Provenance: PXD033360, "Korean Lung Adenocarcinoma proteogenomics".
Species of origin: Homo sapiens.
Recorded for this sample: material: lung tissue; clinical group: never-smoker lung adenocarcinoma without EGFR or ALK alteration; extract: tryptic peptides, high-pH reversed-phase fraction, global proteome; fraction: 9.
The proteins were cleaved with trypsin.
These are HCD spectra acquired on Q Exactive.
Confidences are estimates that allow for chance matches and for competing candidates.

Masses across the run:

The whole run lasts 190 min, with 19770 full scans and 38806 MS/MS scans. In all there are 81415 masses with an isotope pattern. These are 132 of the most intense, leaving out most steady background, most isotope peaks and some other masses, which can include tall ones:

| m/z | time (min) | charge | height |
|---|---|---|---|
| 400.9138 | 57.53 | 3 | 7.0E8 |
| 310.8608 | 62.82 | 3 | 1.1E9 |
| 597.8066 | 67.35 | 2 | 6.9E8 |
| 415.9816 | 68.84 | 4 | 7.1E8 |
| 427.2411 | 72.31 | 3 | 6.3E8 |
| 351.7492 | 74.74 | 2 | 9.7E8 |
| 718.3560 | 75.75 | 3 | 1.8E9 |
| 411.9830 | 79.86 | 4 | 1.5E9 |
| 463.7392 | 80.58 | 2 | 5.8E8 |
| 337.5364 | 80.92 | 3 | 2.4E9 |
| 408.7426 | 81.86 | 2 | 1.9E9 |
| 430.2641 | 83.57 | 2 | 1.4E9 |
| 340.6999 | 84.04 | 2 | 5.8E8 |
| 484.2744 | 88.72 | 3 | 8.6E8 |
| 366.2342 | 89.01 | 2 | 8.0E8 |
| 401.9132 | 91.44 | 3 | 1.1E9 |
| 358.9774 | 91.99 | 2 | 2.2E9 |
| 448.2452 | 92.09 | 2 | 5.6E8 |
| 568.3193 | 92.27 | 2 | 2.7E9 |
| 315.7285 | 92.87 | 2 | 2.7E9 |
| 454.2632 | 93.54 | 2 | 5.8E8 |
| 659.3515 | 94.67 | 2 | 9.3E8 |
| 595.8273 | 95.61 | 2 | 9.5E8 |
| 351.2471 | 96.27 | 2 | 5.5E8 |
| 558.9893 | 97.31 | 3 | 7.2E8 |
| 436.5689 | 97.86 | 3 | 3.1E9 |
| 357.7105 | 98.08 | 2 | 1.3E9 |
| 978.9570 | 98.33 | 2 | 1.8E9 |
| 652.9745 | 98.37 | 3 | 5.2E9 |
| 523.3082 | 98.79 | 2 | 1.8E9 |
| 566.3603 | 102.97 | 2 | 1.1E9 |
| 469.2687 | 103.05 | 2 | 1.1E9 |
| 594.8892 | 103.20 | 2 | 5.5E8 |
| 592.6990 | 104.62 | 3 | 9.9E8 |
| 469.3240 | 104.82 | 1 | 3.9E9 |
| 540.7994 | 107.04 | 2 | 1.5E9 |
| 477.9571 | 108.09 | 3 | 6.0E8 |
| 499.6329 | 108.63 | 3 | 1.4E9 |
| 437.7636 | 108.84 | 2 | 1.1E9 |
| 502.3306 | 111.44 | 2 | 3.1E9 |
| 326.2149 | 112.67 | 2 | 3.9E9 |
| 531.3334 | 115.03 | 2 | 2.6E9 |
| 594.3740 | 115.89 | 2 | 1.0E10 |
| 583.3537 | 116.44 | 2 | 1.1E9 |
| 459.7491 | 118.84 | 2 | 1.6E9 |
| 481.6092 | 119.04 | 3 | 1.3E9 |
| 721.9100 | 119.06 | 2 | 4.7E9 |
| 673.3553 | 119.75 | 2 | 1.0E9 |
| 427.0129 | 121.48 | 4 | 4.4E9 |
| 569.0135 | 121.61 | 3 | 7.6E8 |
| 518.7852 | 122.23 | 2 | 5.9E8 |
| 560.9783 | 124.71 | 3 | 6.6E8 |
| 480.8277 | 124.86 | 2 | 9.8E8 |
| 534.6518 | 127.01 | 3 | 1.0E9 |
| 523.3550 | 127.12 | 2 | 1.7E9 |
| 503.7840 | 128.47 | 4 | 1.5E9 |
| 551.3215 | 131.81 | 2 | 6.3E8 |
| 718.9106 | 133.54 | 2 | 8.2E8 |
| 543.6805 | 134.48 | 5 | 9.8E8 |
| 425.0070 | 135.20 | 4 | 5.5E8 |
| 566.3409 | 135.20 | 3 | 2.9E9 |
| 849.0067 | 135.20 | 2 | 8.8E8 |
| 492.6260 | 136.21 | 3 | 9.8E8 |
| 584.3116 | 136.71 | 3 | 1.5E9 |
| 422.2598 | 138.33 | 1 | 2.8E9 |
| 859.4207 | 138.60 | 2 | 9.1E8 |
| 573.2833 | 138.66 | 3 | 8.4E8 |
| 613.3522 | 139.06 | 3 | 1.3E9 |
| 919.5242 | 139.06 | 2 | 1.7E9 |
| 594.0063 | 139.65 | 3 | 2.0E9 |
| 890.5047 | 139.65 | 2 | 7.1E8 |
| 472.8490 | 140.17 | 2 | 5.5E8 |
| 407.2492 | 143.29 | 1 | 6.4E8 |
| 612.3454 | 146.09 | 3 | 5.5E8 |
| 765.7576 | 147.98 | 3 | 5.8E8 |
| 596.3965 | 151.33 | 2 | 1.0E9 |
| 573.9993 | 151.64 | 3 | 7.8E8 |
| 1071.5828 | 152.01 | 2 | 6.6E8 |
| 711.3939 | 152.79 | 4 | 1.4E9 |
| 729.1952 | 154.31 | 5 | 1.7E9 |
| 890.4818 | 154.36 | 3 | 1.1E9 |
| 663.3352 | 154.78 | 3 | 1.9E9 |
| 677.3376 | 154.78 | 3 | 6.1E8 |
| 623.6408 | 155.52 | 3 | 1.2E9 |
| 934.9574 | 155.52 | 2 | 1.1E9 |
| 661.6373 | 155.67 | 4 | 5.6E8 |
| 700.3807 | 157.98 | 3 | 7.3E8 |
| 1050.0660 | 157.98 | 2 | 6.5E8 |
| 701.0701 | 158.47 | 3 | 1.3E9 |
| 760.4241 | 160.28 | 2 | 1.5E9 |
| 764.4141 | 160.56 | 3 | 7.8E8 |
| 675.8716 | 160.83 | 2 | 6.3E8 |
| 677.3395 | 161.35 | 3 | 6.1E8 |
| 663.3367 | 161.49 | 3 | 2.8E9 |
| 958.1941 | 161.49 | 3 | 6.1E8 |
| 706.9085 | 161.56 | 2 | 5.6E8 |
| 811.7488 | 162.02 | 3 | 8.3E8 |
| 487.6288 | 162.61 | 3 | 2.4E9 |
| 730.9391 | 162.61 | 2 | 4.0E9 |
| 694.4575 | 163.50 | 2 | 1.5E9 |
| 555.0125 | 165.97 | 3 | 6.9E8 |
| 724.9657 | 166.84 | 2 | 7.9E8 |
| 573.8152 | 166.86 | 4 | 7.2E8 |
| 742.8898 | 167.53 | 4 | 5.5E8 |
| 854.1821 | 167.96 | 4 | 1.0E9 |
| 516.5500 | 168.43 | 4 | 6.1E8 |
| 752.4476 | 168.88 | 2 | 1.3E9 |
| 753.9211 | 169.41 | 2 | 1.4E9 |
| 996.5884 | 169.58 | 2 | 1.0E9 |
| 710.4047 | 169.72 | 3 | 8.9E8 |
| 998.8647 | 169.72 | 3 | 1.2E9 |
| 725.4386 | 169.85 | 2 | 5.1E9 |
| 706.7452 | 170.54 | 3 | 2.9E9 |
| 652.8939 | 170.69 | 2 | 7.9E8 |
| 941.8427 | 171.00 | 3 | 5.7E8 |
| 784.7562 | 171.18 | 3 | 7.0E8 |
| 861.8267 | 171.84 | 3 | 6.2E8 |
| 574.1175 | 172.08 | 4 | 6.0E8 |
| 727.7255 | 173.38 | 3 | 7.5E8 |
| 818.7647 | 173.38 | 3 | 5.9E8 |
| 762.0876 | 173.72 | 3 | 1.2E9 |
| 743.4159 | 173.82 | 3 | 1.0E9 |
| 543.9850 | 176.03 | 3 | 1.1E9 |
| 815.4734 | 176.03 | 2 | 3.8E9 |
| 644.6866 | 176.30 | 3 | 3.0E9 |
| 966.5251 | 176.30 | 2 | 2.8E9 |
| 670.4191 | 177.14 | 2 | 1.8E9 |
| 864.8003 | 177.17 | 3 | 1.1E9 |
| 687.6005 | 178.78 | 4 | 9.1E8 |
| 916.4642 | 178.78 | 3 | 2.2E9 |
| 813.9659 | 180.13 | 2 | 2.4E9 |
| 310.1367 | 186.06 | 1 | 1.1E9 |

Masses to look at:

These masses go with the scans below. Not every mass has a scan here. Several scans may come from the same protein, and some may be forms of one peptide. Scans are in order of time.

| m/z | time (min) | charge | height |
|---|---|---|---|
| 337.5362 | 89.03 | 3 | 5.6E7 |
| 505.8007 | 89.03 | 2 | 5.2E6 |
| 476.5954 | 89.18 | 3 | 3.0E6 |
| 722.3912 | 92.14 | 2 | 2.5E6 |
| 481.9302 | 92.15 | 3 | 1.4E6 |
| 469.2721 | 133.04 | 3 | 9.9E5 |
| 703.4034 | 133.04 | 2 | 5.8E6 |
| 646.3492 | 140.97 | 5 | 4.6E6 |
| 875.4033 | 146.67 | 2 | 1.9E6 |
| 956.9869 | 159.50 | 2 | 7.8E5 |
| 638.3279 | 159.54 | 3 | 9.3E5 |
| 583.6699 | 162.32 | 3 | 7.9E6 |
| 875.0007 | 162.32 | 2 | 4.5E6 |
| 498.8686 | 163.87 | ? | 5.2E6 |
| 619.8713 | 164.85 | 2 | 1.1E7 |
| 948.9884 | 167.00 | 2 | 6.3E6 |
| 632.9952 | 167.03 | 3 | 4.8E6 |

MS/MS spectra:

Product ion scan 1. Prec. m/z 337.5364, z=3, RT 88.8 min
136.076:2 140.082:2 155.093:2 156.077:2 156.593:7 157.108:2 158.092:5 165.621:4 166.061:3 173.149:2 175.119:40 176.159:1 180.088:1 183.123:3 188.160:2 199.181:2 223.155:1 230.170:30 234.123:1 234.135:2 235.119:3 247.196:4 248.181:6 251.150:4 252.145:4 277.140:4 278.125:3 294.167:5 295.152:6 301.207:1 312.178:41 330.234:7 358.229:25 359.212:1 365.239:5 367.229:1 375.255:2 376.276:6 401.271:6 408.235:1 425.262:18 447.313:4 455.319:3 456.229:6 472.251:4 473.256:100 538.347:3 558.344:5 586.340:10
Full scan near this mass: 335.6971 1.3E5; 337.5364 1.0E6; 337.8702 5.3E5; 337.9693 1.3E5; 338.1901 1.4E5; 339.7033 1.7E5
Proposed peptide: (tmt)-AGDILHR
P(correct): 99%
Alternative assignments: nothing close
Protein: Protein RRP5 homolog (PDCD11, Q14690)
Explained peaks: 473.256 [b3], 312.178 [y2], 175.119 [y1], 230.170 [whole tag], 358.229 [b2], 425.262 [y3], 586.340 [b4], 156.593 [y2²⁺], 330.234 [a2], 295.152 [y2-NH3], 294.167 [y2-H2O], 158.092 [y1-NH3], 558.344 [a4], 251.150 [int. LH], 538.347 [y4], 157.108 [y1-H2O], 301.207 [b1], 223.155 [int. LH-CO], 408.235 [y3-NH3]

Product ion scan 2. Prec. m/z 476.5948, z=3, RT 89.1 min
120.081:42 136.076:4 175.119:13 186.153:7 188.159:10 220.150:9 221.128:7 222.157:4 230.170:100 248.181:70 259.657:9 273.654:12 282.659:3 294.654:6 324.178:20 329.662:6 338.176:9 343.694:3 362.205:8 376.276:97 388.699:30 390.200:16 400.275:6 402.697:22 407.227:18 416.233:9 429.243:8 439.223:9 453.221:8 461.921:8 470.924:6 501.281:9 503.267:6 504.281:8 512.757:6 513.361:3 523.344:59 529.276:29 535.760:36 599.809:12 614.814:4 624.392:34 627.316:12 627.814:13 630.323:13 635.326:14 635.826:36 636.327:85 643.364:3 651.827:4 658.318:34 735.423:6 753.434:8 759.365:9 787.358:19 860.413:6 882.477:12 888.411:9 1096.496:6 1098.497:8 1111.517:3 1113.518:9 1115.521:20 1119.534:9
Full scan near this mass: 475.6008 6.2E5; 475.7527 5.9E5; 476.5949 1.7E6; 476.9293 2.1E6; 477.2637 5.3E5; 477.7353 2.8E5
Proposed peptide: (tmt)-C(cam)REETFK(tmt)
P(correct): 99%
Alternative assignments: nothing close
Protein: Centrosomal protein of 170 kDa (CEP170, Q5SW79)
Explained peaks: 230.170 [whole tag], 376.276 [y1], 523.344 [y2], 120.081 [immonium F], 658.318 [b3-NH3], 624.392 [y3], 529.276 [b2-NH3], 402.697 [b4²⁺], 787.358 [b4-NH3], 390.200 [b1], 882.477 [y5], 273.654 [b2²⁺], 338.176 [b3²⁺], 888.411 [b5-NH3], 753.434 [y4], 453.221 [b5²⁺], 362.205 [a1], 470.924 [p-NH3³⁺], 329.662 [b3-NH3²⁺], 735.423 [y4-H2O]

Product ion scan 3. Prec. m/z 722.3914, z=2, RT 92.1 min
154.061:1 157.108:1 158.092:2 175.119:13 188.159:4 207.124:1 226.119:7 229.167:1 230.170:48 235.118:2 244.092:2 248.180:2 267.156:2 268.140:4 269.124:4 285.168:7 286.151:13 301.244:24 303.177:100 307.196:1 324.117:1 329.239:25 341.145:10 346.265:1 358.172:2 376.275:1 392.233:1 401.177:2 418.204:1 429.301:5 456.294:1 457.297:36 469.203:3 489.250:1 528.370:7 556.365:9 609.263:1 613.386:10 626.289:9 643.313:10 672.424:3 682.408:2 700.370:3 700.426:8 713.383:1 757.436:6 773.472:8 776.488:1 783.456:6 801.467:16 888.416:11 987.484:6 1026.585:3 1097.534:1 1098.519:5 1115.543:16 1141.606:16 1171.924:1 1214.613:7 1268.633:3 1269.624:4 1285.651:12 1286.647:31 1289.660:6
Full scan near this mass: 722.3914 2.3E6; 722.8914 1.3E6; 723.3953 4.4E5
Proposed peptide: (tmt)-VQVGSTPQDQR
P(correct): 99%
Alternative assignments: nothing close
Protein: Sphingomyelin phosphodiesterase 3 (SMPD3, Q9NY59)
Explained peaks: 303.177 [y2], 230.170 [whole tag], 457.297 [b2], 329.239 [b1], 301.244 [a1], 1141.606 [b9], 1115.543 [y10], 801.467 [b6], 286.151 [y2-NH3], 175.119 [y1], 888.416 [y8], 341.145 [int. PQD], 643.313 [y5], 613.386 [b4], 626.289 [y5-NH3], 556.365 [b3], 700.426 [b5], 773.472 [a6], 226.119 [int. PQ], 285.168 [y2-H2O], 528.370 [a3], 987.484 [y9], 783.456 [b6-H2O], 429.301 [a2], 1098.519 [y10-NH3], 469.203 [int. PQDQ], 1026.585 [b8], 672.424 [a5], 401.177 [y3-NH3], 158.092 [y1-NH3], 244.092 [int. QD], 682.408 [b5-H2O], 1097.534 [y10-H2O], 418.204 [y3], 713.383 [p-H2O²⁺], 157.108 [y1-H2O]

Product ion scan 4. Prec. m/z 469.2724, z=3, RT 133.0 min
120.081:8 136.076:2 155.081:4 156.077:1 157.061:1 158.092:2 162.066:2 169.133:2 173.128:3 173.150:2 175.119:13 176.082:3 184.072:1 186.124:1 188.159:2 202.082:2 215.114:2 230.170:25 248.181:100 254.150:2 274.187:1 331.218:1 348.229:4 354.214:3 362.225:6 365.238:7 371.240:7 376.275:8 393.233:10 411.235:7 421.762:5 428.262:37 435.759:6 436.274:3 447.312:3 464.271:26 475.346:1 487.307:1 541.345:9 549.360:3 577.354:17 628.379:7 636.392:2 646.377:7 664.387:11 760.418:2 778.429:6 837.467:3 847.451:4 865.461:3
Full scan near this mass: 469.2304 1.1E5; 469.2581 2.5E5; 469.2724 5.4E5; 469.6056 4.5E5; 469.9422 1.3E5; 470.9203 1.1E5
Proposed peptide: (tmt)-YALSNSIGPVR
P(correct): 99%
Alternative assignments: nothing close
Protein: Nidogen-1 (NID1, P14543)
Explained peaks: 428.262 [y4], 464.271 [b2], 230.170 [whole tag], 577.354 [b3], 175.119 [y1], 664.387 [b4], 393.233 [b1], 541.345 [y5], 365.238 [a1], 411.235 [y4-NH3], 628.379 [y6], 646.377 [b4-H2O], 371.240 [y3], 778.429 [b5], 155.081 [int. GP], 847.451 [b6-H2O], 549.360 [a3], 865.461 [b6], 436.274 [a2], 354.214 [y3-NH3], 837.467 [a6], 136.076 [immonium Y], 202.082 [int. SN], 636.392 [a4], 760.418 [b5-H2O], 158.092 [y1-NH3], 254.150 [int. GPV], 186.124 [y3²⁺], 184.072 [int. SN-H2O], 274.187 [y2]

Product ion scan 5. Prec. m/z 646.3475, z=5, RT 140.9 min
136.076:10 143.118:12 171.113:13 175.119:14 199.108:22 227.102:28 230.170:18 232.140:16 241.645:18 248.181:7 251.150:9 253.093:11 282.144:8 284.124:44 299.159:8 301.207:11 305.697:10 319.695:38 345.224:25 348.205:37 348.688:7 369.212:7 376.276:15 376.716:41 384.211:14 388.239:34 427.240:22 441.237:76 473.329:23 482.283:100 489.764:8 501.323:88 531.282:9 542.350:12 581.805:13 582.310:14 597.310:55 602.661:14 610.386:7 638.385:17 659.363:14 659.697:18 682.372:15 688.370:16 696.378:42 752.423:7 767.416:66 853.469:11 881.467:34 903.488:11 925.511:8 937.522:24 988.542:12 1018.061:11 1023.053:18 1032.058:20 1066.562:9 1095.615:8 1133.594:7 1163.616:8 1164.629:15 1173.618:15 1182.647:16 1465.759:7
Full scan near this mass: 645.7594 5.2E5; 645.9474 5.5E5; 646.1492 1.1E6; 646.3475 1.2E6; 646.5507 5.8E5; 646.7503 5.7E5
Proposed peptide: (tmt)-ASLHGGEPTTIIRQDLGSPEGIAVDHLGR at M+2
P(correct): 99%
Alternative assignments: nothing close
Protein: Nidogen-1 (NID1, P14543)
Explained peaks: 482.283 [y4], 501.323 [b3], 441.237 [b7²⁺], 767.416 [y7], 597.310 [y5], 284.124 [int. GEP], 696.378 [y6], 376.716 [b6²⁺], 319.695 [b4²⁺], 348.205 [b5²⁺], 881.467 [b7], 388.239 [b2], 227.102 [int. EP], 345.224 [y3], 937.522 [y9], 473.329 [a3], 199.108 [int. PT], 1032.058 [b18²⁺], 241.645 [y4²⁺], 659.697 [b17³⁺ isotope], 1023.053 [b18-H2O²⁺], 230.170 [whole tag], 638.385 [b4], 688.370 [b18³⁺], 232.140 [y2], 1164.629 [y11 isotope], 1173.618 [b21²⁺], 602.661 [b15³⁺], 384.211 [y7²⁺], 582.310 [y11²⁺], 659.363 [b17³⁺], 175.119 [y1], 171.113 [int. LG], 581.805 [b10-H2O²⁺], 143.118 [int. LG-CO], 988.542 [b17²⁺], 253.093 [int. DH], 903.488 [b15²⁺], 301.207 [b1], 853.469 [a7], 531.282 [b9-H2O²⁺], 1066.562 [y10], 251.150 [int. LH], 1163.616 [y11], 489.764 [b8²⁺], 299.159 [y5²⁺], 610.386 [a4], 752.423 [b6]

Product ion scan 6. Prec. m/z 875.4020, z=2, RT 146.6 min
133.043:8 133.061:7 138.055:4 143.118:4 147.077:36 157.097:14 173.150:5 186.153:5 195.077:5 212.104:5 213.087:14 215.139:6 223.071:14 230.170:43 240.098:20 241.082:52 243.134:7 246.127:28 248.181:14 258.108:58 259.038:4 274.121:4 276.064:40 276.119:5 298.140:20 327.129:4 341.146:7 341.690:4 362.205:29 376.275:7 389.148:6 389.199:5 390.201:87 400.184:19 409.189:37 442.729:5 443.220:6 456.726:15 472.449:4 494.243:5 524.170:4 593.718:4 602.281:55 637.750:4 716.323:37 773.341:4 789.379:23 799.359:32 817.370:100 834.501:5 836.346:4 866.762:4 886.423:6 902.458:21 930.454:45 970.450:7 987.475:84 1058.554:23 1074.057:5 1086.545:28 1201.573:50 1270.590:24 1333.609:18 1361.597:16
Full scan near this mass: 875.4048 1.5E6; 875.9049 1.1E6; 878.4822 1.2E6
Proposed peptide: (tmt)-C(cam)PDNTLGVDC(cam)IEQ
P(correct): 99%
Alternative assignments: nothing close
Protein: Nidogen-1 (NID1, P14543)
Explained peaks: 817.370 [b5], 390.201 [b1], 987.475 [b7], 258.108 [y2-H2O], 602.281 [b3], 1201.573 [b9], 930.454 [b6], 230.170 [whole tag], 276.064 [int. DC(cam)], 716.323 [b4], 147.077 [y1], 799.359 [b5-H2O], 362.205 [a1], 1086.545 [b8], 246.127 [int. C(cam)I-CO], 789.379 [a5], 1058.554 [a8], 902.458 [a6], 1333.609 [a10], 1361.597 [b10], 213.087 [int. PD], 157.097 [int. GV], 133.043 [immonium C(cam)], 970.450 [b7-NH3], 243.134 [int. IE], 389.148 [int. DC(cam)I], 215.139 [int. TL], 276.119 [y2], 389.199 [y3], 274.121 [int. C(cam)I], 327.129 [int. PDN]

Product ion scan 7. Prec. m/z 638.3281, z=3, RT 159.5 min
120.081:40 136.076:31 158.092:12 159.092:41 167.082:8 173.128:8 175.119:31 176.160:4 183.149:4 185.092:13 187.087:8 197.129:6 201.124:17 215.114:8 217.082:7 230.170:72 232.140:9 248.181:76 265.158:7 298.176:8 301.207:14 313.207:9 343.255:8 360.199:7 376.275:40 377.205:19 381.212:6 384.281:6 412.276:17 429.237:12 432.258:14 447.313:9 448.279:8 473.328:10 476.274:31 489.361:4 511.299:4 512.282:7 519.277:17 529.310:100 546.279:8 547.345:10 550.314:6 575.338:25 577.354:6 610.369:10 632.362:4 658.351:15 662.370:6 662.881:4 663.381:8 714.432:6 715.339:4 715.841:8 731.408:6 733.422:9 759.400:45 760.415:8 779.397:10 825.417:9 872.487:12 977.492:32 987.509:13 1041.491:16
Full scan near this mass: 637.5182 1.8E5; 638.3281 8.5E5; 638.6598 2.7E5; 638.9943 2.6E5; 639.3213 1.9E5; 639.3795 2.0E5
Proposed peptide: (tmt)-M(ox)VYWTDITEPSIGR
P(correct): 99%
Alternative assignments: nothing close
Protein: Nidogen-1 (NID1, P14543)
Explained peaks: 529.310 [y5], 230.170 [whole tag], 759.400 [y7], 159.092 [immonium W], 977.492 [b6-CH4SO], 136.076 [immonium Y], 476.274 [b2], 175.119 [y1], 575.338 [b3-CH4SO], 377.205 [b1], 201.124 [int. SI], 412.276 [b2-CH4SO], 1041.491 [b6], 658.351 [y6], 432.258 [y4], 185.092 [int. PS], 987.509 [y9], 872.487 [y8], 158.092 [y1-NH3], 825.417 [b4], 232.140 [y2], 215.114 [y2-NH3], 298.176 [int. PSI], 448.279 [a2], 173.128 [int. SI-CO], 167.082 [int. PS-H2O], 512.282 [y5-NH3], 217.082 [int. TD], 265.158 [y5²⁺], 511.299 [y5-H2O]

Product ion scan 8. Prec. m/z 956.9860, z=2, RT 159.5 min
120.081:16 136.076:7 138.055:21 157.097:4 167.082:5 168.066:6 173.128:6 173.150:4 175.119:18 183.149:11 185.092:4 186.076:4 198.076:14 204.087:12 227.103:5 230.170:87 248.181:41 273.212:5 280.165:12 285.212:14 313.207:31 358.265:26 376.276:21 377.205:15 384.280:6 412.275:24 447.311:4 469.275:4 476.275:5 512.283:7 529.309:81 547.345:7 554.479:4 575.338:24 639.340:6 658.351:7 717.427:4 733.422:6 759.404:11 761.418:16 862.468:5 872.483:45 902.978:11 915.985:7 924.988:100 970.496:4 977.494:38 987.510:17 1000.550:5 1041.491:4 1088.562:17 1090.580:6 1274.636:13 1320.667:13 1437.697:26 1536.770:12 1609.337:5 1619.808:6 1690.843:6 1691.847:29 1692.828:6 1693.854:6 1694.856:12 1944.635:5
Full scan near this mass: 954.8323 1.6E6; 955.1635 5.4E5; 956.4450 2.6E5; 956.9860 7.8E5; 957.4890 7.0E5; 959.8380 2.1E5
The same neutral mass as scan 7, in a different charge state and at about the same time. The peaks in common include scan 7's b2, b6, y1, y5, y6, y7, y8 and y9.
Proposed peptide: (tmt)-M(ox)VYWTDITEPSIGR
P(correct): 99%
Alternative assignments: nothing close
Protein: Nidogen-1 (NID1, P14543)
Explained peaks: 924.988 [p-CH4SO²⁺], 230.170 [whole tag], 529.309 [y5], 872.483 [y8], 977.494 [b6-CH4SO], 1437.697 [y12], 575.338 [b3-CH4SO], 412.275 [b2-CH4SO], 175.119 [y1], 1088.562 [y10], 987.510 [y9], 761.418 [b4-CH4SO], 377.205 [b1], 1274.636 [y11], 1320.667 [b9-CH4SO], 1536.770 [y13], 759.404 [y7], 512.283 [y5-NH3], 136.076 [immonium Y], 658.351 [y6], 639.340 [b3], 1090.580 [b7-CH4SO], 476.275 [b2], 862.468 [b5-CH4SO], 1041.491 [b6]

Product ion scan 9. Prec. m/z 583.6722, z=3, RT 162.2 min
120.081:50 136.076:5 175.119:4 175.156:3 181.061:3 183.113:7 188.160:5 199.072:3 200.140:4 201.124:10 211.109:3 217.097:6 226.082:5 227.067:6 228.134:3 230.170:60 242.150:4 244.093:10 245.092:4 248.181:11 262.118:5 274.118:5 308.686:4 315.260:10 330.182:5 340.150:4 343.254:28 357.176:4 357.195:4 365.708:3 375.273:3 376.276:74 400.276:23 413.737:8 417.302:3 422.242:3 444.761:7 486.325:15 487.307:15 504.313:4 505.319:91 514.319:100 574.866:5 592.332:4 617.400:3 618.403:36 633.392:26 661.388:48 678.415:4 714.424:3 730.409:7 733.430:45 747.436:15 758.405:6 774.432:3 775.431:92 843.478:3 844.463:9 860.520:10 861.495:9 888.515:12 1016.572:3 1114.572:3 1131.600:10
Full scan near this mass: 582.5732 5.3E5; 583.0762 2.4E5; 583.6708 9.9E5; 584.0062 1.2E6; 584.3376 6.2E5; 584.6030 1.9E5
Proposed peptide: (tmt)-LGNFNLQDIEK(tmt)
P(correct): 99%
Alternative assignments: nothing close
Protein: Terminal uridylyltransferase 7 (TUT7, Q5VYS8)
Explained peaks: 514.319 [b3], 775.431 [b5], 505.319 [y2], 376.276 [y1], 230.170 [whole tag], 120.081 [immonium F], 661.388 [b4], 733.430 [y4], 618.403 [y3], 343.254 [b1], 633.392 [a4], 400.276 [b2], 487.307 [y2-H2O], 747.436 [a5], 486.325 [a3], 888.515 [b6], 860.520 [a6], 244.093 [int. QD], 315.260 [a1], 1131.600 [b8], 844.463 [y5-NH3], 861.495 [y5], 758.405 [b5-NH3], 262.118 [int. NF], 357.176 [int. LQD], 200.140 [int. NL-CO], 242.150 [int. LQ], 843.478 [y5-H2O], 228.134 [int. NL], 1114.572 [b8-NH3], 1016.572 [b7], 422.242 [y5-H2O²⁺]

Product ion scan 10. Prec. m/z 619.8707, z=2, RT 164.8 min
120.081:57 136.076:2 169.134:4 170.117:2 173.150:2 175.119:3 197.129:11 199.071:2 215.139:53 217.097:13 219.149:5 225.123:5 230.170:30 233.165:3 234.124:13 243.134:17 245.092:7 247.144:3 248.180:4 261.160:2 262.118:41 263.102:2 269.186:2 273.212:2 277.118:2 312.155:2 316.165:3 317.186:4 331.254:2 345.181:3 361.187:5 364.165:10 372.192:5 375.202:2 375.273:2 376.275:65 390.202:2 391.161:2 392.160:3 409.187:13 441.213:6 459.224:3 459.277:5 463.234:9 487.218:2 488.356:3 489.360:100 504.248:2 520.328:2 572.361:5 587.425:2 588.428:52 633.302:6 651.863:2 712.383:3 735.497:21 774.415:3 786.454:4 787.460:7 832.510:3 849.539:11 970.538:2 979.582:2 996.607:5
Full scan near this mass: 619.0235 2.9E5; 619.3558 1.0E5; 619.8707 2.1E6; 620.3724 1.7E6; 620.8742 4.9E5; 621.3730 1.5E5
Proposed peptide: EIFNFVLK(tmt)
P(correct): 99%
Alternative assignments: nothing close
Protein: DNA-dependent protein kinase catalytic subunit (PRKDC, P78527)
Explained peaks: 489.360 [y2], 376.275 [y1], 120.081 [immonium F], 215.139 [a2], 588.428 [y3], 262.118 [int. FN], 230.170 [whole tag], 735.497 [y4], 243.134 [b2], 234.124 [int. FN-CO], 409.187 [int. FNF], 849.539 [y5], 633.302 [b5-H2O], 996.607 [y6], 361.187 [int. NFV], 225.123 [b2-H2O], 372.192 [b3-H2O], 219.149 [int. FV-CO], 832.510 [y5-NH3], 247.144 [int. FV], 233.165 [int. IF-CO], 487.218 [b4-NH3], 390.202 [b3], 979.582 [y6-NH3], 375.202 [int. IFN], 504.248 [b4], 261.160 [int. IF]

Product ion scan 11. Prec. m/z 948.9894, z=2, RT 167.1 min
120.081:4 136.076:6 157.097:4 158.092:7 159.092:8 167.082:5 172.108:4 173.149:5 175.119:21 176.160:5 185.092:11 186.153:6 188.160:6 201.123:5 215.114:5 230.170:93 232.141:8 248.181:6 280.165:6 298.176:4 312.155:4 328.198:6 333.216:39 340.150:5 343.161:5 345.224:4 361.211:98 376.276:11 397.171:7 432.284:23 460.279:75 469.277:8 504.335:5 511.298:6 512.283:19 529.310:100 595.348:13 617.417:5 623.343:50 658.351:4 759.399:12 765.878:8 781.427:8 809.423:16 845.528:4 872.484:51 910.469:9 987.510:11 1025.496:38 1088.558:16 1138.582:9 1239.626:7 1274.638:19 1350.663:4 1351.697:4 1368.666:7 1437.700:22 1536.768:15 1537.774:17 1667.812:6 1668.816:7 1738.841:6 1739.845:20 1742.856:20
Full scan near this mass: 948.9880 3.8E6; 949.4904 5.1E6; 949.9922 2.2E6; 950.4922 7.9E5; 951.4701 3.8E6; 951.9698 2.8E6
Compared with scan 8, this peptide measures about 15.99 Da lighter. Recurring here: scan 8's y6, y7, y8, y9, y10, y11, y12 and y13. Moved by the same mass: that scan's b1 to 361.211, b2 to 460.279, b3 to 623.343, b6 to 1025.496.
Proposed peptide: (tmt)-MVYWTDITEPSIGR
P(correct): 99%
Alternative assignments: nothing close
Protein: Nidogen-1 (NID1, P14543)
Explained peaks: 529.310 [y5], 361.211 [b1], 230.170 [whole tag], 460.279 [b2], 872.484 [y8], 623.343 [b3], 333.216 [a1], 1025.496 [b6], 432.284 [a2], 1437.700 [y12], 175.119 [y1], 1274.638 [y11], 512.283 [y5-NH3], 1537.774 [y13 isotope], 1088.558 [y10], 809.423 [b4], 1536.768 [y13], 595.348 [a3], 759.399 [y7], 185.092 [int. PS], 987.510 [y9], 910.469 [b5], 1138.582 [b7], 159.092 [immonium W], 781.427 [a4], 232.141 [y2], 158.092 [y1-NH3], 1368.666 [b9], 1239.626 [b8], 328.198 [y3-NH3], 136.076 [immonium Y], 280.165 [int. PSI-H2O], 511.298 [y5-H2O], 215.114 [y2-NH3], 201.123 [int. SI], 167.082 [int. PS-H2O], 1350.663 [b9-H2O], 658.351 [y6], 157.097 [int. PS-CO], 298.176 [int. PSI], 345.224 [y3]

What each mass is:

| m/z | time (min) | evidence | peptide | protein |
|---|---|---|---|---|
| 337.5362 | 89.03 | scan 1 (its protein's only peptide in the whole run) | (tmt)-AGDILHR | PDCD11 (rests on one peptide) |
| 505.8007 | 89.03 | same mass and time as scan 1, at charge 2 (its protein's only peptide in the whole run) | (tmt)-AGDILHR | PDCD11 (rests on one peptide) |
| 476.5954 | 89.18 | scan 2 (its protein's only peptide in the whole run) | (tmt)-C(cam)REETFK(tmt) | CEP170 (rests on one peptide) |
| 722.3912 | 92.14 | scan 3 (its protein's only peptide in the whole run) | (tmt)-VQVGSTPQDQR | SMPD3 (rests on one peptide) |
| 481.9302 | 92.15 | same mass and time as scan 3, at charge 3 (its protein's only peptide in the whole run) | (tmt)-VQVGSTPQDQR | SMPD3 (rests on one peptide) |
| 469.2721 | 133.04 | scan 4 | (tmt)-YALSNSIGPVR | NID1 |
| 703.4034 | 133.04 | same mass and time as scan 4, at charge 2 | (tmt)-YALSNSIGPVR | NID1 |
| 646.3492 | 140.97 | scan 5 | (tmt)-ASLHGGEPTTIIRQDLGSPEGIAVDHLGR at M+2 | NID1 |
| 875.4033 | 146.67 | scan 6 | (tmt)-C(cam)PDNTLGVDC(cam)IEQ | NID1 |
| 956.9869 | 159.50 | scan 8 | (tmt)-M(ox)VYWTDITEPSIGR | NID1 |
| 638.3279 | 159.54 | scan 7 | (tmt)-M(ox)VYWTDITEPSIGR | NID1 |
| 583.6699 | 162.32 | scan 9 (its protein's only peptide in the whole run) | (tmt)-LGNFNLQDIEK(tmt) | TUT7 (rests on one peptide) |
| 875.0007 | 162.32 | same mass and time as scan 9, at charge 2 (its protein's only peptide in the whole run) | (tmt)-LGNFNLQDIEK(tmt) | TUT7 (rests on one peptide) |
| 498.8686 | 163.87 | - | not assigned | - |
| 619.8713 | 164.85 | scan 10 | EIFNFVLK(tmt) | PRKDC |
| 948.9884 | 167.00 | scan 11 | (tmt)-MVYWTDITEPSIGR | NID1 |
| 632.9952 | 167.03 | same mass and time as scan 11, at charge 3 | (tmt)-MVYWTDITEPSIGR | NID1 |

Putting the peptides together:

- Scans 4, 5, 6, 7, 8 and 11: 4 peptides of Nidogen-1 (NID1, P14543). These scans cover residues 651-661, 991-1033 and 1234-1246 of its 1247 residues.